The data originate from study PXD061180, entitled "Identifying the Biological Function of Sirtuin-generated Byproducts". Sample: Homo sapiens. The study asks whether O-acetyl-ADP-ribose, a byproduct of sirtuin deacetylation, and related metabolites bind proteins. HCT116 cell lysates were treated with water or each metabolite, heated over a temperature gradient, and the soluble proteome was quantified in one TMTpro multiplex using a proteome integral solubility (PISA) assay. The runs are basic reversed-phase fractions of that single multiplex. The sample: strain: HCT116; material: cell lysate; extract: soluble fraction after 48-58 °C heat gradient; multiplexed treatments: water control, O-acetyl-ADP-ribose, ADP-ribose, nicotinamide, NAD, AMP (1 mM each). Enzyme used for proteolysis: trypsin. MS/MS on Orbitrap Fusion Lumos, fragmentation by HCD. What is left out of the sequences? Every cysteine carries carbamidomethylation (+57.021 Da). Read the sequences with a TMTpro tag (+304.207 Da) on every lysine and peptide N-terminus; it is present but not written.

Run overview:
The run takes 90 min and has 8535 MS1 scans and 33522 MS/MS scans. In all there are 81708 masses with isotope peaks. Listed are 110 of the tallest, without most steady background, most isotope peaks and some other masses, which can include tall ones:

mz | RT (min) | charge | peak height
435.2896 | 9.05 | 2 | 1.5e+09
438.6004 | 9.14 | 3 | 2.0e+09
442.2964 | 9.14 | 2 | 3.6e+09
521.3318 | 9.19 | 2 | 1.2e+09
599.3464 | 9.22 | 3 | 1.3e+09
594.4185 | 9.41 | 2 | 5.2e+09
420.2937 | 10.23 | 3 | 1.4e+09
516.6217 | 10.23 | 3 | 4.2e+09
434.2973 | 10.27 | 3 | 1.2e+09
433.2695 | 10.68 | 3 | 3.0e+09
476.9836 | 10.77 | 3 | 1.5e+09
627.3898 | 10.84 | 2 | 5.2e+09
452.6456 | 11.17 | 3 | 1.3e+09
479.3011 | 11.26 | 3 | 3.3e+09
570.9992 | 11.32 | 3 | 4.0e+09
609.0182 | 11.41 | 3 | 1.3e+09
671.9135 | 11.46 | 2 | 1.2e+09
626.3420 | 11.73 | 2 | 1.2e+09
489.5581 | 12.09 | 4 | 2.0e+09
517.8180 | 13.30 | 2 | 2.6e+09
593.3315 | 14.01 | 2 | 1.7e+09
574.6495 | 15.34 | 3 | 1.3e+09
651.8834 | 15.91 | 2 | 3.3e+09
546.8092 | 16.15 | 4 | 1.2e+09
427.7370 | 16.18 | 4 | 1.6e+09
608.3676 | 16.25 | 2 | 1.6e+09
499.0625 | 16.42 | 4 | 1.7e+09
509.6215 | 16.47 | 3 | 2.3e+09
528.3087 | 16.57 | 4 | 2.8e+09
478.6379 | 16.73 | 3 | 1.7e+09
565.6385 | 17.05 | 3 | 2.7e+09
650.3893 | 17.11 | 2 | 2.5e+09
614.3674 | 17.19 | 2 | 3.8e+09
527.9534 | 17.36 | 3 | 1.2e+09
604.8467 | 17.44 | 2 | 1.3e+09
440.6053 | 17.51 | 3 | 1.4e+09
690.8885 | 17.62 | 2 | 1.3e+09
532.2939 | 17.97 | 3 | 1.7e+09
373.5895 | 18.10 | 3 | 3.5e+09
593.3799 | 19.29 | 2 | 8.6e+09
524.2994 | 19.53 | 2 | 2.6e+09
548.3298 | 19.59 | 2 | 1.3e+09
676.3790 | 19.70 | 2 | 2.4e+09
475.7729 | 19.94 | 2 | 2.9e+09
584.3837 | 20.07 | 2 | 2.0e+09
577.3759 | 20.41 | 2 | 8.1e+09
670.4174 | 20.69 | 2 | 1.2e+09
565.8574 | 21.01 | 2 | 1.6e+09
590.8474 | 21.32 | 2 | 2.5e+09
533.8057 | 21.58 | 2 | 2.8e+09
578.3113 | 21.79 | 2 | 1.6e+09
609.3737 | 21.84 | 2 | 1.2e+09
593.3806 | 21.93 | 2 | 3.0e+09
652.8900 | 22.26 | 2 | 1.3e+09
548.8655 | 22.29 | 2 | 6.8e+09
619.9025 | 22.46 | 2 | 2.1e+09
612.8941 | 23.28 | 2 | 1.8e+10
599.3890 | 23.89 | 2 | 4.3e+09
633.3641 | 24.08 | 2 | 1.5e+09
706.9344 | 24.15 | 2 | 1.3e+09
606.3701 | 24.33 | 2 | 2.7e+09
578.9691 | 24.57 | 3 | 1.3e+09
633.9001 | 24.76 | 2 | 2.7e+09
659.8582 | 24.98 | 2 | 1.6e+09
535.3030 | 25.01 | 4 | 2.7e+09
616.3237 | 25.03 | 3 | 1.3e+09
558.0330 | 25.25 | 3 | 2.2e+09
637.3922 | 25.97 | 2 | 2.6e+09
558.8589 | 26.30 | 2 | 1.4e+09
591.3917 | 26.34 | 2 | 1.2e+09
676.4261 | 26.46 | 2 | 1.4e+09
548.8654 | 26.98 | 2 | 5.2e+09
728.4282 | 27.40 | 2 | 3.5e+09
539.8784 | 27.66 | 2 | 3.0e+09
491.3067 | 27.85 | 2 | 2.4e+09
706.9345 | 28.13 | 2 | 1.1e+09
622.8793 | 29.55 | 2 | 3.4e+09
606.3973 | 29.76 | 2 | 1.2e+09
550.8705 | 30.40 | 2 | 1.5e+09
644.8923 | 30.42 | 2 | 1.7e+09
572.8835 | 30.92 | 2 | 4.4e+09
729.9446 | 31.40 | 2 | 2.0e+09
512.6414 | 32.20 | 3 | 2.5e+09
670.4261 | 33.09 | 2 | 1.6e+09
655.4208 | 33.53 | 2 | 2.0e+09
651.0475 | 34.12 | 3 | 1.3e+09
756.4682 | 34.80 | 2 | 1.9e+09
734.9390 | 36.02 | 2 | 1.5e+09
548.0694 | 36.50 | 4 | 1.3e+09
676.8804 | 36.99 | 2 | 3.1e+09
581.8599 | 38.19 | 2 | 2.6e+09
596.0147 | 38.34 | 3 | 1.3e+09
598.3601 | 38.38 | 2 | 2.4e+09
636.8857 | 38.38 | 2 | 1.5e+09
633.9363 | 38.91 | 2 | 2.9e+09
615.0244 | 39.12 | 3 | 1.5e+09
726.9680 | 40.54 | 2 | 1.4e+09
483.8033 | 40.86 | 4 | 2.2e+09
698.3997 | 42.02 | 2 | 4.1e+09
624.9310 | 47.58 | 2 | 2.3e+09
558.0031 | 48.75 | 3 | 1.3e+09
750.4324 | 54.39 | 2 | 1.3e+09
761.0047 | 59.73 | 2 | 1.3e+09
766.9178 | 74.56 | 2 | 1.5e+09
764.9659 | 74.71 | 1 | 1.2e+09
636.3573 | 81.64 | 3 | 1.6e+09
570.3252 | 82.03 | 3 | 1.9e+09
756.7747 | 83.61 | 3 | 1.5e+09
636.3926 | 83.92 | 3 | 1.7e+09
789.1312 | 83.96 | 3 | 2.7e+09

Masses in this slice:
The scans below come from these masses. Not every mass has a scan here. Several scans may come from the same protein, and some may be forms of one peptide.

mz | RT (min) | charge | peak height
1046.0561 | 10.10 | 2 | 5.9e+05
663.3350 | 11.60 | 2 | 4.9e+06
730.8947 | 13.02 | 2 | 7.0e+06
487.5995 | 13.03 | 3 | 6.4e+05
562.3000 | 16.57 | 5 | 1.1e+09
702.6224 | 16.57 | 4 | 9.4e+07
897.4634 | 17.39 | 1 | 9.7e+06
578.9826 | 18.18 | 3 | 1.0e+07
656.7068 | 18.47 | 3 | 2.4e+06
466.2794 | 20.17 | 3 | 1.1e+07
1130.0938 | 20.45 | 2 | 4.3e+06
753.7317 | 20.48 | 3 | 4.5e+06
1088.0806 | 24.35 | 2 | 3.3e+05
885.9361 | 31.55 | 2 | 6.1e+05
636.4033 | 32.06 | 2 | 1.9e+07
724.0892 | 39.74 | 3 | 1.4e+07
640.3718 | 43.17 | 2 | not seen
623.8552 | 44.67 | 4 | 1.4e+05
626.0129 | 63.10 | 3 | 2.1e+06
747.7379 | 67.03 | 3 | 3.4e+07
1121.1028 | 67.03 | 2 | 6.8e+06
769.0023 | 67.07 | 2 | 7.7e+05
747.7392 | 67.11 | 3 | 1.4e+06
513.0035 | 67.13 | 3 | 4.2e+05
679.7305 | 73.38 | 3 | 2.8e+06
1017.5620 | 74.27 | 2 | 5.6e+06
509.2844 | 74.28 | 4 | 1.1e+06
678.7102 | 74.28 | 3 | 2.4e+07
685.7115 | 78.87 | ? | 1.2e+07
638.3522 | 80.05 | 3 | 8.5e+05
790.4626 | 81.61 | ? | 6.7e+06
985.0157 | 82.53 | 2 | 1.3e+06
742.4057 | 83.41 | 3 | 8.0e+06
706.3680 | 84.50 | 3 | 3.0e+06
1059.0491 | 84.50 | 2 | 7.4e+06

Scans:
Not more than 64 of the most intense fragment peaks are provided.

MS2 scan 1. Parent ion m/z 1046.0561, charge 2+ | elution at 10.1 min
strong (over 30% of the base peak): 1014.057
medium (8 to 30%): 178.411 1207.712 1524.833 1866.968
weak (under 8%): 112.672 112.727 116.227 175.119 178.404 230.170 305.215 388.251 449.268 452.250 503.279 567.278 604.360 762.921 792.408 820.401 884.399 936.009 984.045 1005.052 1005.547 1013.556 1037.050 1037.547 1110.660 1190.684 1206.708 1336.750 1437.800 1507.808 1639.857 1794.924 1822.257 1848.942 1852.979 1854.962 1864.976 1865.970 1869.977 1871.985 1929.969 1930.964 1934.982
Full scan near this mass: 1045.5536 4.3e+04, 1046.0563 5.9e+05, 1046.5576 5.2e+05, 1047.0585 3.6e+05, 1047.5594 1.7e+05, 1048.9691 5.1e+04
First choice: unassigned

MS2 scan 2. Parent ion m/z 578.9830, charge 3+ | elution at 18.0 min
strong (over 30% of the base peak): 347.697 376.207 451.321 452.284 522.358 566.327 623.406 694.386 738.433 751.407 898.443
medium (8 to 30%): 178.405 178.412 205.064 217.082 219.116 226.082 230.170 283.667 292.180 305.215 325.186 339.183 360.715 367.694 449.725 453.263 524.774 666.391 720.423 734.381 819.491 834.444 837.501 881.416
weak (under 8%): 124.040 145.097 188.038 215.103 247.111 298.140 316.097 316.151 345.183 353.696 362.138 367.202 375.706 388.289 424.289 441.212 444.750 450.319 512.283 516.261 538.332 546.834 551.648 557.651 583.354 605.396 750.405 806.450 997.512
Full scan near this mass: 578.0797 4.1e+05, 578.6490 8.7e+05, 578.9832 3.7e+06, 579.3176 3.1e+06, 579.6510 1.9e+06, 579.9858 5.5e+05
First choice: FNQGM[Oxidation]VDTAK
Certainty: 0.99
Protein: Protein disulfide isomerase CRELD2 (CRELD2, Q6UXH1)
Fragment assignments:
451.321  y(1)
522.358  y(2)
623.406  y(3)
738.433  y(4)
837.501  y(5)
452.284  b(1)
566.327  b(2)
694.386  b(3)
751.407  b(4)
898.443  b(5)
997.512  b(6)
605.396  y(3)-H2O
720.423  y(4)-H2O
360.715  y(4)-H2O 2+
819.491  y(5)-H2O
512.283  y(7)-H2O 2+
734.381  b(4)-NH3
834.444  b(5)-CH4SO
881.416  b(5)-NH3
424.289  a(1)
538.332  a(2)
666.391  a(3)
557.651  precursor-CH4SO 3+
205.064  int. GM[Oxidation]
215.103  int. VD
217.082  int. DT
219.116  int. M[Oxidation]V-CO
247.111  int. M[Oxidation]V
298.140  int. VDT-H2O
316.151  int. VDT
362.138  int. M[Oxidation]VD
305.215  cleaved tag

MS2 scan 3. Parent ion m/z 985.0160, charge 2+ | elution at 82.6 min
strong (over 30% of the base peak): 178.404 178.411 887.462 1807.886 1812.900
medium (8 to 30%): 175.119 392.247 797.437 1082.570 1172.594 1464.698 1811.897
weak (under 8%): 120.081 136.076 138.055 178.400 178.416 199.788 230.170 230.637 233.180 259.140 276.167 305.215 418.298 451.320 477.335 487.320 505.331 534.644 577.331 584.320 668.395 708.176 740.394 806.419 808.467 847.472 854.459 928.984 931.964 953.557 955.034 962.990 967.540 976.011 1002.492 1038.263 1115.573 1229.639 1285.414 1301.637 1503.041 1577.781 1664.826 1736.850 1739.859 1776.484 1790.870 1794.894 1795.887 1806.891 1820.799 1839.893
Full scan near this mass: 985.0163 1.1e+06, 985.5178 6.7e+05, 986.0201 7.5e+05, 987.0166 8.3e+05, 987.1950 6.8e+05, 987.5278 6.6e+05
First choice: SLYEGIDFYTSITR
Certainty: 0.99
Protein: Heat shock cognate 71 kDa protein (HSPA8, P11142) (or a close relative)
Fragment assignments:
175.119  y(1)
276.167  y(2)
577.331  y(5)
740.394  y(6)
887.462  y(7)
1002.492  y(8)
1115.573  y(9)
1172.594  y(10)
1301.637  y(11)
1464.698  y(12)
1577.781  y(13)
392.247  b(1)
505.331  b(2)
668.395  b(3)
797.437  b(4)
854.459  b(5)
967.540  b(6)
1082.570  b(7)
1229.639  b(8)
259.140  y(2)-NH3
487.320  b(2)-H2O
477.335  a(2)
976.011  precursor-H2O 2+
120.081  F immonium
136.076  Y immonium
305.215  cleaved tag

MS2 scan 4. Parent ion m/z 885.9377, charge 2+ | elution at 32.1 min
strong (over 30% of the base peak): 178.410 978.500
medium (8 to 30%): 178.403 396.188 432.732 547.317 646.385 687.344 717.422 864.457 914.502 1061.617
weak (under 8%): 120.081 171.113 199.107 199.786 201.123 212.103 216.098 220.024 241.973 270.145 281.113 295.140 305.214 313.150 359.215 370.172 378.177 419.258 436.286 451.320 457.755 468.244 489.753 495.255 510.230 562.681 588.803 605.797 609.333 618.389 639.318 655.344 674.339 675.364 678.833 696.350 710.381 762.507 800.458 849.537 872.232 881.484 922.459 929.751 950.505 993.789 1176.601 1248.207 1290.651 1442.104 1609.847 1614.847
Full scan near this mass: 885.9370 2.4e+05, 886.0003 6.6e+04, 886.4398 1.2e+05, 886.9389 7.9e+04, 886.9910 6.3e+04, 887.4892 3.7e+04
First choice: NQVAM[Oxidation]NPTNTVFD
Certainty: 0.99
Protein: Heat shock cognate 71 kDa protein (HSPA8, P11142)
Fragment assignments:
281.113  y(2)
419.258  b(1)
547.317  b(2)
646.385  b(3)
717.422  b(4)
864.457  b(5)
978.500  b(6)
1176.601  b(8)
1290.651  b(9)
800.458  b(5)-CH4SO
914.502  b(6)-CH4SO
618.389  a(3)
950.505  a(6)
295.140  int. NPT-H2O
313.150  int. NPT
120.081  F immonium
305.214  cleaved tag

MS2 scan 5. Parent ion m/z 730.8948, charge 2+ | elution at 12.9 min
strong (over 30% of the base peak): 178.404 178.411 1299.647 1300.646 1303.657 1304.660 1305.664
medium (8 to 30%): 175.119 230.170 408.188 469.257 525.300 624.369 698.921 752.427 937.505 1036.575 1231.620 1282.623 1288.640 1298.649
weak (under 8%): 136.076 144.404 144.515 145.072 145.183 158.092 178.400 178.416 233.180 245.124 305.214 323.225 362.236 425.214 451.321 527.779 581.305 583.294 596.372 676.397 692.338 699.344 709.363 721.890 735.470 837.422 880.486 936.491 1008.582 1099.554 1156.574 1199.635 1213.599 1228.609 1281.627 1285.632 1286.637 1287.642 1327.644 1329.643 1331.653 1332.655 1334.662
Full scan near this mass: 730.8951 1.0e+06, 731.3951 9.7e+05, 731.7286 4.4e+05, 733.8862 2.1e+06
First choice: GYVQQGVYSR
Certainty: 0.99
Protein: Zinc finger MIZ domain-containing protein 2 (ZMIZ2, Q8NF64)
Fragment assignments:
175.119  y(1)
425.214  y(3)
581.305  y(5)
709.363  y(6)
837.422  y(7)
936.491  y(8)
1099.554  y(9)
362.236  b(1)
525.300  b(2)
624.369  b(3)
752.427  b(4)
880.486  b(5)
937.505  b(6)
1036.575  b(7)
1199.635  b(8)
158.092  y(1)-NH3
245.124  y(2)-NH3
408.188  y(3)-NH3
692.338  y(6)-NH3
596.372  a(3)
1008.582  a(7)
721.890  precursor-H2O 2+
136.076  Y immonium
305.214  cleaved tag

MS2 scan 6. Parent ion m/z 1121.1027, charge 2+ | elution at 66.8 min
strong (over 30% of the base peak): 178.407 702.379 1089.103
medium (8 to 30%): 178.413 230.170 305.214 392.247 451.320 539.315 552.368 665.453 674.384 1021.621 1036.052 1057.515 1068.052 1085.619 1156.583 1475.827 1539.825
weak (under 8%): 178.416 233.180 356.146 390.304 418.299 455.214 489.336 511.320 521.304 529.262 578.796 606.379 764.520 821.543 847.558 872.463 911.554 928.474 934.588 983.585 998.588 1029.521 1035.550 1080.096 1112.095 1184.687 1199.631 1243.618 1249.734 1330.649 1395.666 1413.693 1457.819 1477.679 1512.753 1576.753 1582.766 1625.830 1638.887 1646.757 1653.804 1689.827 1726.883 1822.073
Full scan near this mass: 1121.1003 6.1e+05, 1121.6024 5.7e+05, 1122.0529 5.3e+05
First choice: SFYPEEVSSM[Oxidation]VLTK
Certainty: 0.99
Protein: Heat shock cognate 71 kDa protein (HSPA8, P11142)
Fragment assignments:
451.320  y(1)
552.368  y(2)
665.453  y(3)
764.520  y(4)
911.554  y(5)
998.588  y(6)
1085.619  y(7)
1184.687  y(8)
1539.825  y(11)
392.247  b(1)
539.315  b(2)
702.379  b(3)
928.474  b(5)
1057.515  b(6)
1156.583  b(7)
1243.618  b(8)
1330.649  b(9)
1477.679  b(10)
1576.753  b(11)
1689.827  b(12)
847.558  y(5)-CH4SO
934.588  y(6)-CH4SO
1021.621  y(7)-CH4SO
1249.734  y(9)-CH4SO
1475.827  y(11)-CH4SO
1638.887  y(12)-CH4SO
521.304  b(2)-H2O
1413.693  b(10)-CH4SO
1512.753  b(11)-CH4SO
1625.830  b(12)-CH4SO
1726.883  b(13)-CH4SO
511.320  a(2)
674.384  a(3)
1029.521  a(6)
1089.103  precursor-CH4SO 2+
1112.095  precursor-H2O 2+
356.146  int. PEE
455.214  int. PEEV
305.214  cleaved tag

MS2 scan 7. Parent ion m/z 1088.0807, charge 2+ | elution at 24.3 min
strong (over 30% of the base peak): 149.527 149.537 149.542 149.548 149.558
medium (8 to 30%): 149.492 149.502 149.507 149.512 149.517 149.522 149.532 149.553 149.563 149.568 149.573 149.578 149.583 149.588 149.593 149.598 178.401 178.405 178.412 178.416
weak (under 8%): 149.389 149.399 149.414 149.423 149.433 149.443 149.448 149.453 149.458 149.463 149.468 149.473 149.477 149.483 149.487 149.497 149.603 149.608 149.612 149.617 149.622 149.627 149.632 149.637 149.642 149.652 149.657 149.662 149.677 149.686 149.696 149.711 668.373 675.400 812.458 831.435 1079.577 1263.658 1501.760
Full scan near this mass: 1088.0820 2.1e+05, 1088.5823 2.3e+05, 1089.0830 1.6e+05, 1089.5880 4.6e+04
First choice: AEGIHTGQFVYCGK
Certainty: 0.50
Protein: Large ribosomal subunit protein uL2 (RPL8, P62917), if the peptide is right
Fragment assignments:
668.373  y(3)
831.435  y(4)
675.400  b(4)
812.458  b(5)
1079.577  precursor-NH3 2+

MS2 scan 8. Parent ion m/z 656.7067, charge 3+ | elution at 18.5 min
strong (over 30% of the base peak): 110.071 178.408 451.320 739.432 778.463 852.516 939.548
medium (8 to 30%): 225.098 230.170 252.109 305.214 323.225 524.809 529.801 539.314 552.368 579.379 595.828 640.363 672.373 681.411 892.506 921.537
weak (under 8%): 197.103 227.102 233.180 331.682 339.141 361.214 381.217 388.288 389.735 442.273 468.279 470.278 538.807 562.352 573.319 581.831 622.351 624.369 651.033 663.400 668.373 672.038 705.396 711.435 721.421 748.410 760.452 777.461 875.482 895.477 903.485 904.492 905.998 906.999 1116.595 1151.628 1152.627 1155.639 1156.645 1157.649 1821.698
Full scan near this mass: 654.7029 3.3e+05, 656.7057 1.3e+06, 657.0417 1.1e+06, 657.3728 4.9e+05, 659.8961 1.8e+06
First choice: YATVISHNPETK
Certainty: 0.99
Protein: Large ribosomal subunit protein uL2 (RPL8, P62917)
Fragment assignments:
451.320  y(1)
552.368  y(2)
681.411  y(3)
778.463  y(4)
389.735  y(4) 2+
892.506  y(5)
1116.595  y(7)
468.279  b(1)
539.314  b(2)
640.363  b(3)
739.432  b(4)
852.516  b(5)
939.548  b(6)
538.807  b(7) 2+
595.828  b(8) 2+
663.400  y(3)-H2O
760.452  y(4)-H2O
875.482  y(5)-NH3
622.351  b(3)-H2O
721.421  b(4)-H2O
921.537  b(6)-H2O
529.801  b(7)-H2O 2+
711.435  a(4)
651.033  precursor-NH3 3+
197.103  int. SH-CO
225.098  int. SH
227.102  int. PE
252.109  int. HN
339.141  int. SHN
110.071  H immonium
305.214  cleaved tag

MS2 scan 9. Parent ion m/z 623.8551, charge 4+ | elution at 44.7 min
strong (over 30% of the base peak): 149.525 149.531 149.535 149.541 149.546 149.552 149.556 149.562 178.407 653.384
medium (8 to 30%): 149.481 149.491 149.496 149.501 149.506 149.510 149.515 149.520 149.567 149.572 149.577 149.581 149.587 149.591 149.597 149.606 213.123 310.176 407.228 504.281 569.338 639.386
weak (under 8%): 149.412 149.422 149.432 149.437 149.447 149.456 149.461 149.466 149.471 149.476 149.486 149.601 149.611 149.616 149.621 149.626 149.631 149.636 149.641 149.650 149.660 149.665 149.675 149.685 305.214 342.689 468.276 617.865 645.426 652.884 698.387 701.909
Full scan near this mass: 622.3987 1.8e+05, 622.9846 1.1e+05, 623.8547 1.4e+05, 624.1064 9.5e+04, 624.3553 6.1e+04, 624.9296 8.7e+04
First choice: TAPPRPNVPAPPPPTPPPPPPP
Certainty: 0.85
Protein: WAS/WASL-interacting protein family member 3 (WIPF3, A6NGB9)
Fragment assignments:
213.123  y(2)
310.176  y(3)
407.228  y(4)
504.281  y(5)
698.387  y(7)
569.338  b(8) 2+
617.865  b(9) 2+
653.384  b(10) 2+
701.909  b(11) 2+
305.214  cleaved tag

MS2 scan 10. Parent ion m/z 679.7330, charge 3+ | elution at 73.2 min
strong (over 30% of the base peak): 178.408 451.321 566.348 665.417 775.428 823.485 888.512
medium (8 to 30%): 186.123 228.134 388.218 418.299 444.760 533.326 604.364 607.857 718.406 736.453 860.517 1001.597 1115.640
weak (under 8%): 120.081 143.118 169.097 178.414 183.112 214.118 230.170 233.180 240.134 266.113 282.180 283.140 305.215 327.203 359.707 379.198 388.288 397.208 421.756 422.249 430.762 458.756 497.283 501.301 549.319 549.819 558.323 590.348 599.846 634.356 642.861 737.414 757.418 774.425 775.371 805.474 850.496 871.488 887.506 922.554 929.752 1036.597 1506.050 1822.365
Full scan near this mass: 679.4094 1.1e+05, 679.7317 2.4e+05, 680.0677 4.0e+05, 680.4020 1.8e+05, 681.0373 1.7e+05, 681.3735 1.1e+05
First choice: IDANGILNVSAVDK
Certainty: 0.99
Protein: Heat shock cognate 71 kDa protein (HSPA8, P11142)
Fragment assignments:
451.321  y(1)
566.348  y(2)
665.417  y(3)
736.453  y(4)
823.485  y(5)
922.554  y(6)
1036.597  y(7)
418.299  b(1)
533.326  b(2)
604.364  b(3)
718.406  b(4)
775.428  b(5)
888.512  b(6)
1001.597  b(7)
1115.640  b(8)
549.319  y(2)-NH3
805.474  y(5)-H2O
757.418  b(5)-H2O
871.488  b(6)-NH3
860.517  a(6)
186.123  int. NV-CO
214.118  int. NV
228.134  int. LN
327.203  int. LNV
305.215  cleaved tag

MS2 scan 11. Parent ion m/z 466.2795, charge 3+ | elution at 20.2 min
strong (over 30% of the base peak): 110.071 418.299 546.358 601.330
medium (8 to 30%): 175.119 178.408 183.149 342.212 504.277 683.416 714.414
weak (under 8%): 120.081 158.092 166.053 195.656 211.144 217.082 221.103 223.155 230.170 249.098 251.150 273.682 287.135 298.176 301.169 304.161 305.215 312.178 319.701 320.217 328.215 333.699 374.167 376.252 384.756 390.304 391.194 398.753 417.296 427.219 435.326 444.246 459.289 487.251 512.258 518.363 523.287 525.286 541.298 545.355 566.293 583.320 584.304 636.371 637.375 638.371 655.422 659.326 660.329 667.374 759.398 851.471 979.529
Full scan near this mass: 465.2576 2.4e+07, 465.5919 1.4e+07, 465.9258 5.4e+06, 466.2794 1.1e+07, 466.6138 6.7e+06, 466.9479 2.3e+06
First choice: IQHLPLSER
Certainty: 0.99
Protein: Heterogeneous nuclear ribonucleoprotein U-like protein 1 (HNRNPUL1, Q9BUJ2)
Fragment assignments:
175.119  y(1)
304.161  y(2)
391.194  y(3)
504.277  y(4)
601.330  y(5)
301.169  y(5) 2+
714.414  y(6)
851.471  y(7)
979.529  y(8)
418.299  b(1)
546.358  b(2)
683.416  b(3)
342.212  b(3) 2+
398.753  b(4) 2+
158.092  y(1)-NH3
287.135  y(2)-NH3
374.167  y(3)-NH3
487.251  y(4)-NH3
583.320  y(5)-H2O
584.304  y(5)-NH3
333.699  b(3)-NH3 2+
390.304  a(1)
518.363  a(2)
655.422  a(3)
183.149  int. LP-CO
211.144  int. LP
217.082  int. SE
223.155  int. HL-CO
251.150  int. HL
298.176  int. PLS
427.219  int. PLSE
110.071  H immonium
305.215  cleaved tag

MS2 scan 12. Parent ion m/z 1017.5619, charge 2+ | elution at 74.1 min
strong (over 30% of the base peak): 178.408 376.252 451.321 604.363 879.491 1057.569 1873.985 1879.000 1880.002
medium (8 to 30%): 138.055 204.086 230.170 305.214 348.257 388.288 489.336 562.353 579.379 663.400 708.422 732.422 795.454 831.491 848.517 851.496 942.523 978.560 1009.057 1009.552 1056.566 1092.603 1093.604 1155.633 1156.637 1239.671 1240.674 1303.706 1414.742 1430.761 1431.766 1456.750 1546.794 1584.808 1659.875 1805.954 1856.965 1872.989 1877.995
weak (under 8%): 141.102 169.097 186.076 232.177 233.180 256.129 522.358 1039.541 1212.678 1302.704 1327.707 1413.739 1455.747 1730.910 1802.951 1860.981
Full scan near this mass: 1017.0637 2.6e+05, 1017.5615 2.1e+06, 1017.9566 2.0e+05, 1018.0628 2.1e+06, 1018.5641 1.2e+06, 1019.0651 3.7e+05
First choice: ALDQFVNFSEQK
Certainty: 0.99
Protein: Structural maintenance of chromosomes protein 3 (SMC3, Q9UQE7)
Fragment assignments:
451.321  y(1)
579.379  y(2)
708.422  y(3)
795.454  y(4)
942.523  y(5)
1056.566  y(6)
1155.633  y(7)
1302.704  y(8)
1430.761  y(9)
376.252  b(1)
489.336  b(2)
604.363  b(3)
732.422  b(4)
879.491  b(5)
978.560  b(6)
1092.603  b(7)
1239.671  b(8)
1455.747  b(10)
562.353  y(2)-NH3
1039.541  y(6)-NH3
1413.739  y(9)-NH3
348.257  a(1)
851.496  a(5)
1009.057  precursor-NH3 2+
305.214  cleaved tag
1009.552  precursor-NH3 2+ 13C
1057.569  y(6) 13C
1093.604  b(7) 13C
1156.637  y(7) 13C
1414.742  y(9)-NH3 13C

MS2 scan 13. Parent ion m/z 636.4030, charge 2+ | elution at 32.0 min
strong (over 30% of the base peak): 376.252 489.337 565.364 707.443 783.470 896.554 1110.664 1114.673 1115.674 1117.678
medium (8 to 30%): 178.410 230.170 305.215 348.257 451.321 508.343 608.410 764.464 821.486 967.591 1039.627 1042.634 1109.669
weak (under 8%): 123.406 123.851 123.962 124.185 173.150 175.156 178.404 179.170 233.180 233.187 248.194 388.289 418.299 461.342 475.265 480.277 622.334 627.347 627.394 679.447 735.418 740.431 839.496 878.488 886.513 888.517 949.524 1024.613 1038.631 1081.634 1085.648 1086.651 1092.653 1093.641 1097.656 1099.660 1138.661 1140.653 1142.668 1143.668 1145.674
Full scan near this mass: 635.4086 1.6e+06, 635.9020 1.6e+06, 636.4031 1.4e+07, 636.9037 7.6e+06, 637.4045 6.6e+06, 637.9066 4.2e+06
First choice: none found

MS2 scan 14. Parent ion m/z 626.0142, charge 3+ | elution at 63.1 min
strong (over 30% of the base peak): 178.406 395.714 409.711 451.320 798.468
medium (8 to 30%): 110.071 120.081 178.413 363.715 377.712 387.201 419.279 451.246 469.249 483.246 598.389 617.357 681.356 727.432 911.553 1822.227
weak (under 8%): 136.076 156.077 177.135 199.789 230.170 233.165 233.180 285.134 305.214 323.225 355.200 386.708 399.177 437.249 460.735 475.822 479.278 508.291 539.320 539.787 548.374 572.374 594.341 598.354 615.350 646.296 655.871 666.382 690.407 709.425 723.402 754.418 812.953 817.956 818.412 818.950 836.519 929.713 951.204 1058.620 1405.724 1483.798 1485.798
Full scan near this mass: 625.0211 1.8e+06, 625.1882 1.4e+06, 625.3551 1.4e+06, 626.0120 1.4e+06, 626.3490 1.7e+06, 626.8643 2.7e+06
First choice: M[Dioxidation]VNHFIAEFK
Certainty: 0.90
Protein: Heat shock cognate 71 kDa protein (HSPA8, P11142)
Fragment assignments:
451.320  y(1)
598.389  y(2)
727.432  y(3)
798.468  y(4)
911.553  y(5)
1058.620  y(6)
437.249  y(8) 3+
681.356  b(3)
818.412  b(4)
409.711  b(4) 2+
483.246  b(5) 2+
539.787  b(6) 2+
709.425  y(3)-H2O
539.320  a(2)
285.134  int. HF
399.177  int. NHF
110.071  H immonium
120.081  F immonium
305.214  cleaved tag

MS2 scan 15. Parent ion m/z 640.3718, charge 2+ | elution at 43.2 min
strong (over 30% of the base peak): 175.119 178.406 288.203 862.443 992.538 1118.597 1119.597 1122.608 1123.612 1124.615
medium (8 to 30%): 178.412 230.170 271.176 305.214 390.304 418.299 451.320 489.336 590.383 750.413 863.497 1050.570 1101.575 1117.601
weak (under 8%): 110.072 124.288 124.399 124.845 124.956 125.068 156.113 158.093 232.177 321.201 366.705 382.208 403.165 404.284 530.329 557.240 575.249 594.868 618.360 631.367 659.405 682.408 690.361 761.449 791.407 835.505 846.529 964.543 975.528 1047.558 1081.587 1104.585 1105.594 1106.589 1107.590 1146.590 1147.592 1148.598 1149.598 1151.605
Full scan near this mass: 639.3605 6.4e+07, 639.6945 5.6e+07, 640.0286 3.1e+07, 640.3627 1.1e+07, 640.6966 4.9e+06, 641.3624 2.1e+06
First choice: IATCLELR
Certainty: 0.99
Protein: Axin interactor, dorsalization-associated protein (AIDA, Q96BJ3)
Fragment assignments:
175.119  y(1)
288.203  y(2)
530.329  y(4)
690.361  y(5)
791.407  y(6)
862.443  y(7)
418.299  b(1)
489.336  b(2)
590.383  b(3)
750.413  b(4)
863.497  b(5)
992.538  b(6)
158.093  y(1)-NH3
271.176  y(2)-NH3
390.304  a(1)
835.505  a(5)
964.543  a(6)
631.367  precursor-H2O 2+
403.165  int. CLE
305.214  cleaved tag

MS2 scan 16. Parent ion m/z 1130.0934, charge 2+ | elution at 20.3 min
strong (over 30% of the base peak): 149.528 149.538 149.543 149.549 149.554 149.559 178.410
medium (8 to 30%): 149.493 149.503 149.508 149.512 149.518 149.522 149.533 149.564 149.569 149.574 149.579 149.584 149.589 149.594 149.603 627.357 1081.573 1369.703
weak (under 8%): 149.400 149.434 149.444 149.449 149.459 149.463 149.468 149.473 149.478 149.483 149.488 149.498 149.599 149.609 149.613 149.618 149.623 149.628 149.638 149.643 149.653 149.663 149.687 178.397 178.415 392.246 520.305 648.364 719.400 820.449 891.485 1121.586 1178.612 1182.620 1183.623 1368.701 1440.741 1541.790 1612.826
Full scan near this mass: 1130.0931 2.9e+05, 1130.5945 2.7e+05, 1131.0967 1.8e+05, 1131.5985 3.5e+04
First choice: SQQATAWTPTQQPGGQLR
Certainty: 0.90
Protein: WAS/WASL-interacting protein family member 3 (WIPF3, A6NGB9)
Fragment assignments:
627.357  y(6)
1081.573  y(10)
1182.620  y(11)
1368.701  y(12)
392.246  b(1)
520.305  b(2)
648.364  b(3)
719.400  b(4)
820.449  b(5)
891.485  b(6)
1178.612  b(8)
1121.586  precursor-NH3 2+

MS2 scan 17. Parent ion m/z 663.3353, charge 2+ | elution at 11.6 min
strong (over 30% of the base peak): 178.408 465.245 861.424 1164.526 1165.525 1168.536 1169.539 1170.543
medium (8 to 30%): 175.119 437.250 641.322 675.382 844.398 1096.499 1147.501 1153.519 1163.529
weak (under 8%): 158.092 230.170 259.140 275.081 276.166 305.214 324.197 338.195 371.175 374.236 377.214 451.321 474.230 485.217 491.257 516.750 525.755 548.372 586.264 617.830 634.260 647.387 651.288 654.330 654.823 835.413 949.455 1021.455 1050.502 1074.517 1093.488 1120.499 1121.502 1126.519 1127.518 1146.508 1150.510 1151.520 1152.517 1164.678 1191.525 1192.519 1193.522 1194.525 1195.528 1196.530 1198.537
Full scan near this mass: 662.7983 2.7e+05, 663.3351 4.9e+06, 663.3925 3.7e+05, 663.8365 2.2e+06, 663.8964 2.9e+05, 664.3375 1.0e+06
First choice: CPLCNTTR
Certainty: 0.99
Protein: Beclin 1-associated autophagy-related key regulator (ATG14, Q6ZNE5)
Fragment assignments:
175.119  y(1)
276.166  y(2)
377.214  y(3)
491.257  y(4)
651.288  y(5)
861.424  y(7)
465.245  b(1)
675.382  b(3)
835.413  b(4)
949.455  b(5)
1050.502  b(6)
158.092  y(1)-NH3
259.140  y(2)-NH3
474.230  y(4)-NH3
634.260  y(5)-NH3
844.398  y(7)-NH3
437.250  a(1)
647.387  a(3)
654.330  precursor-H2O 2+
654.823  precursor-NH3 2+
371.175  int. PLC
485.217  int. PLCN
586.264  int. PLCNT
305.214  cleaved tag

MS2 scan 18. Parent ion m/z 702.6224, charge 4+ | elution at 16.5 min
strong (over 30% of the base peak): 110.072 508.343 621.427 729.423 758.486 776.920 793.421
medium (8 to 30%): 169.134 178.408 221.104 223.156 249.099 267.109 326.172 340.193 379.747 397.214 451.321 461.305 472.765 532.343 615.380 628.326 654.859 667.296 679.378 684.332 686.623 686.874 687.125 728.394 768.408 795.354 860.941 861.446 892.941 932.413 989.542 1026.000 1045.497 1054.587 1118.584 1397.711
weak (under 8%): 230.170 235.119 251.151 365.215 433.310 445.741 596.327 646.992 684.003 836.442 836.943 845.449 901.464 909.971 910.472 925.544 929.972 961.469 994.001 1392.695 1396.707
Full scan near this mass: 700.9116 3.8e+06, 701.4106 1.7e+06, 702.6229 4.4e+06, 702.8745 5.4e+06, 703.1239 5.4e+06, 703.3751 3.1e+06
First choice: GVAM[Oxidation]NPVEHPFGGGNHQHIGK
Certainty: 0.99
Protein: Large ribosomal subunit protein uL2 (RPL8, P62917)
Fragment assignments:
451.321  y(1)
508.343  y(2)
621.427  y(3)
758.486  y(4)
379.747  y(4) 2+
654.859  y(10) 2+
728.394  y(11) 2+
776.920  y(12) 2+
845.449  y(13) 2+
909.971  y(14) 2+
461.305  b(2)
532.343  b(3)
679.378  b(4)
793.421  b(5)
989.542  b(7)
1118.584  b(8)
628.326  b(9) 2+
892.941  b(15) 2+
961.469  b(16) 2+
684.003  b(17) 3+
768.408  y(12)-NH3 2+
836.943  y(13)-NH3 2+
901.464  y(14)-NH3 2+
615.380  b(4)-CH4SO
729.423  b(5)-CH4SO
925.544  b(7)-CH4SO
1054.587  b(8)-CH4SO
433.310  a(2)
686.623  precursor-CH4SO 4+
223.156  int. HI-CO
235.119  int. HP
249.099  int. EH-H2O
251.151  int. HI
267.109  int. EH
326.172  int. PVE
110.072  H immonium
684.332  b(17) 3+ 13C
686.874  precursor-CH4SO 4+ 13C
687.125  precursor-CH4SO 4+ 13C2
910.472  y(14) 2+ 13C

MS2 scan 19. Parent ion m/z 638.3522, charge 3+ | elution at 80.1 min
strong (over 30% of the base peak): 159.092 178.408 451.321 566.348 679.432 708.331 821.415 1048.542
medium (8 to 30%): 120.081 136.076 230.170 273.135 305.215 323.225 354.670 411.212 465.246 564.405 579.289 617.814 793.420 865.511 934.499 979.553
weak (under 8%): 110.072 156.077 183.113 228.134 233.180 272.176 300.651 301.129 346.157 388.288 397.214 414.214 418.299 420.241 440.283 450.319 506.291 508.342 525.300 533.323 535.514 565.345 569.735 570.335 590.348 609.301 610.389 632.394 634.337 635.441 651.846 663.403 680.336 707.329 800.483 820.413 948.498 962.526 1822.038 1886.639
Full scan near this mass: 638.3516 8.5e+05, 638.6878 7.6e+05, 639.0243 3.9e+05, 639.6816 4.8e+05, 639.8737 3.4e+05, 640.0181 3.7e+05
First choice: CNEIINWLDK
Certainty: 0.99
Protein: Heat shock cognate 71 kDa protein (HSPA8, P11142)
Fragment assignments:
451.321  y(1)
566.348  y(2)
679.432  y(3)
865.511  y(4)
979.553  y(5)
465.246  b(1)
579.289  b(2)
708.331  b(3)
821.415  b(4)
934.499  b(5)
1048.542  b(6)
962.526  y(5)-NH3
680.336  a(3)
793.420  a(4)
228.134  int. IN
273.135  int. NW-CO
301.129  int. NW
414.214  int. INW
159.092  W immonium
305.215  cleaved tag

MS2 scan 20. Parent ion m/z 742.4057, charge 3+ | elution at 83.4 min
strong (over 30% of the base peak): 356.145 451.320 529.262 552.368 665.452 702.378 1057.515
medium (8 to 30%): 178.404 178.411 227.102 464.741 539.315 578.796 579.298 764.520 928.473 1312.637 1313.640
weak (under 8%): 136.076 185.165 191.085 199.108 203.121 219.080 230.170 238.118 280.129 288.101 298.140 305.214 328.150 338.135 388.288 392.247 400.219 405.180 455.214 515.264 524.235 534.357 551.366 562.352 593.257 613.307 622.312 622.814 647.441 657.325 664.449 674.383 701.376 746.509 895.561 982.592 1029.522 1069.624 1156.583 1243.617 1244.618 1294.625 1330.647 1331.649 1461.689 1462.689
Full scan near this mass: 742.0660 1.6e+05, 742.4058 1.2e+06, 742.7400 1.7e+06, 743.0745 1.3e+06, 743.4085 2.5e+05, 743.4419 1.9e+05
Compared with scan 6, this peptide measures about 16.00 Da lighter. Shared peaks include scan 6's b(6), b(7), b(8), b(9), y(1), y(2), y(3) and y(4). Shifted by that mass: that scan's b(10) to 1461.689, y(5) to 895.561, y(6) to 982.592, y(7) to 1069.624.
First choice: SFYPEEVSSMVLTK
Certainty: 0.99
Protein: Heat shock cognate 71 kDa protein (HSPA8, P11142)
Fragment assignments:
451.320  y(1)
552.368  y(2)
665.452  y(3)
764.520  y(4)
895.561  y(5)
982.592  y(6)
1069.624  y(7)
392.247  b(1)
539.315  b(2)
702.378  b(3)
928.473  b(5)
1057.515  b(6)
1156.583  b(7)
1243.617  b(8)
1330.647  b(9)
1461.689  b(10)
534.357  y(2)-H2O
647.441  y(3)-H2O
746.509  y(4)-H2O
1312.637  b(9)-H2O
674.383  a(3)
1029.522  a(6)
191.085  int. SM-CO
199.108  int. PE-CO
219.080  int. SM
227.102  int. PE
338.135  int. PEE-H2O
356.145  int. PEE
405.180  int. VSSM
455.214  int. PEEV
136.076  Y immonium
305.214  cleaved tag
1244.618  b(8) 13C
1313.640  b(9)-H2O 13C
1331.649  b(9) 13C
1462.689  b(10) 13C

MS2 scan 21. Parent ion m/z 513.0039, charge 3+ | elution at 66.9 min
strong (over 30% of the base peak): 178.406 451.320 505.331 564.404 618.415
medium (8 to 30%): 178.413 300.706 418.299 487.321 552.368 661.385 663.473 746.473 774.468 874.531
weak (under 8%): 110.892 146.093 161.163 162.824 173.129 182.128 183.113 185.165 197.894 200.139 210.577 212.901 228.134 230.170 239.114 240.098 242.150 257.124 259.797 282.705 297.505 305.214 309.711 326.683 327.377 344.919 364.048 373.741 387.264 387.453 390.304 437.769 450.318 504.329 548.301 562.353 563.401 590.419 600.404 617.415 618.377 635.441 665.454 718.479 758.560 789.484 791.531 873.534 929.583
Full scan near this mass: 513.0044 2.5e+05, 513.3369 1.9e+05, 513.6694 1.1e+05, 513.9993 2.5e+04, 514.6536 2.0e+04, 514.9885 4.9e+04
First choice: LSLQQVIK
Certainty: 0.99
Protein: Centrosome-associated protein CEP250 (CEP250, Q9BV73)
Fragment assignments:
451.320  y(1)
564.404  y(2)
282.705  y(2) 2+
663.473  y(3)
791.531  y(4)
418.299  b(1)
505.331  b(2)
618.415  b(3)
746.473  b(4)
874.531  b(5)
487.321  b(2)-H2O
600.404  b(3)-H2O
390.304  a(1)
590.419  a(3)
718.479  a(4)
200.139  int. QV-CO
228.134  int. QV
242.150  int. LQ
257.124  int. QQ
305.214  cleaved tag

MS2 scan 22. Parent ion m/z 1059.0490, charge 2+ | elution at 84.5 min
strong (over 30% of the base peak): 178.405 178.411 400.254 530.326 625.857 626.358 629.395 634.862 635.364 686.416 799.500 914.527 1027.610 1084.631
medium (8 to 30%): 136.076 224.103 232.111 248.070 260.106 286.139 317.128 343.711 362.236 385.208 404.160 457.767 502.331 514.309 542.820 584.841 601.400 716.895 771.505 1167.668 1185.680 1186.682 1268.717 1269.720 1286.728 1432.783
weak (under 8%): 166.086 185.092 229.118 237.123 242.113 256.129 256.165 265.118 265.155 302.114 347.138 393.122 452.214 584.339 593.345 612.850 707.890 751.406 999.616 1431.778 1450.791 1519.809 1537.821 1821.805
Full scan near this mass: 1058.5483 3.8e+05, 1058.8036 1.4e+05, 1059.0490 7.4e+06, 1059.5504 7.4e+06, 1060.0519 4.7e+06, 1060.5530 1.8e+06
First choice: GPAVGIDLGTTYSCVGVF
Certainty: 0.99
Protein: Heat shock cognate 71 kDa protein (HSPA8, P11142)
Fragment assignments:
166.086  y(1)
265.155  y(2)
362.236  b(1)
530.326  b(3)
629.395  b(4)
686.416  b(5)
799.500  b(6)
914.527  b(7)
1027.610  b(8)
1084.631  b(9)
1185.680  b(10)
1286.728  b(11)
1167.668  b(10)-H2O
1268.717  b(11)-H2O
1431.778  b(12)-H2O
502.331  a(3)
601.400  a(4)
771.505  a(6)
999.616  a(8)
229.118  int. ID
232.111  int. CV-CO
237.123  int. TY-CO
248.070  int. SC
256.165  int. VGV
260.106  int. CV
265.118  int. TY
286.139  int. GID
317.128  int. CVG
347.138  int. SCV
385.208  int. VGID
404.160  int. SCVG
136.076  Y immonium
1186.682  b(10) 13C
1269.720  b(11)-H2O 13C
1432.783  b(12)-H2O 13C

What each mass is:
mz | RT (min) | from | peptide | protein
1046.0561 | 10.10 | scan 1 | unlabelled | -
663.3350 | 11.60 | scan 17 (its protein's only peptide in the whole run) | CPLCNTTR | ATG14 (rests on one peptide)
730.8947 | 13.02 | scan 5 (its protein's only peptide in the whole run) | GYVQQGVYSR | ZMIZ2 (rests on one peptide)
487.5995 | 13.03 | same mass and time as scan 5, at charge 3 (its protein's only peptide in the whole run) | GYVQQGVYSR | ZMIZ2 (rests on one peptide)
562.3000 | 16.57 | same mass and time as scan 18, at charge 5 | GVAM[Oxidation]NPVEHPFGGGNHQHIGK | RPL8
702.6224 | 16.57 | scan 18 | GVAM[Oxidation]NPVEHPFGGGNHQHIGK | RPL8
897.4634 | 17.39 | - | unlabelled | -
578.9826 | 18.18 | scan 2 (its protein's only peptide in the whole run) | FNQGM[Oxidation]VDTAK | CRELD2 (rests on one peptide)
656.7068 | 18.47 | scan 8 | YATVISHNPETK | RPL8
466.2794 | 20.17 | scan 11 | IQHLPLSER | HNRNPUL1
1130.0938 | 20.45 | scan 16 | SQQATAWTPTQQPGGQLR | WIPF3
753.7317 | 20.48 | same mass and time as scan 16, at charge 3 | SQQATAWTPTQQPGGQLR | WIPF3
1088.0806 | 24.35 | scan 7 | AEGIHTGQFVYCGK (uncertain) | RPL8, if the peptide is right
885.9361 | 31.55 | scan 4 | NQVAM[Oxidation]NPTNTVFD | HSPA8
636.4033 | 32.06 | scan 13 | unlabelled | -
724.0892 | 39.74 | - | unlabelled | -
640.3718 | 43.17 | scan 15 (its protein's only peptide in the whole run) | IATCLELR | AIDA (rests on one peptide)
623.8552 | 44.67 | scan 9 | TAPPRPNVPAPPPPTPPPPPPP | WIPF3
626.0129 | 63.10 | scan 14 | M[Dioxidation]VNHFIAEFK | HSPA8
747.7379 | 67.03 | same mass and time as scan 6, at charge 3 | SFYPEEVSSM[Oxidation]VLTK | HSPA8
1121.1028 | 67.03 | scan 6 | SFYPEEVSSM[Oxidation]VLTK | HSPA8
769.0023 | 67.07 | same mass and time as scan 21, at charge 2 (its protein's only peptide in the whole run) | LSLQQVIK | CEP250 (rests on one peptide)
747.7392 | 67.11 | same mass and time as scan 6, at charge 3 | SFYPEEVSSM[Oxidation]VLTK | HSPA8
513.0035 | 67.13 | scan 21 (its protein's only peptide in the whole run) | LSLQQVIK | CEP250 (rests on one peptide)
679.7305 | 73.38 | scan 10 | IDANGILNVSAVDK | HSPA8
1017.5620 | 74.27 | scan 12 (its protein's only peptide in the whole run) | ALDQFVNFSEQK | SMC3 (rests on one peptide)
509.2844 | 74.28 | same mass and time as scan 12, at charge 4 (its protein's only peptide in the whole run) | ALDQFVNFSEQK | SMC3 (rests on one peptide)
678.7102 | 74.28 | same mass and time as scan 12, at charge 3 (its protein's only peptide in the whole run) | ALDQFVNFSEQK | SMC3 (rests on one peptide)
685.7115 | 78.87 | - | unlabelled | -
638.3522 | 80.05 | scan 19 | CNEIINWLDK | HSPA8
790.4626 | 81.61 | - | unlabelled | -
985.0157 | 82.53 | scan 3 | SLYEGIDFYTSITR | HSPA8 (or a close relative)
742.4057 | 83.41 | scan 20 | SFYPEEVSSMVLTK | HSPA8
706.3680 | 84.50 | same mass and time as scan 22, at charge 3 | GPAVGIDLGTTYSCVGVF | HSPA8
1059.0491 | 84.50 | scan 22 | GPAVGIDLGTTYSCVGVF | HSPA8

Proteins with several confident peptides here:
- Scans 3, 4, 6, 10, 14, 19, 20 and 22: 7 peptides of Heat shock cognate 71 kDa protein (HSPA8, P11142). These scans cover residues 4-21, 57-69, 113-126, 237-246, 286-299, 480-493 and 574-583 of its 646 residues. 1 of the peptides could also come from a close relative.
- Scans 8 and 18: 2 peptides of Large ribosomal subunit protein uL2 (RPL8, P62917). These scans cover residues 133-144 and 201-221 of its 257 residues. Scan 7 may belong here too.
- Scans 9 and 16: 2 peptides of WAS/WASL-interacting protein family member 3 (WIPF3, A6NGB9). These scans cover residues 164-185 and 392-409 of its 483 residues.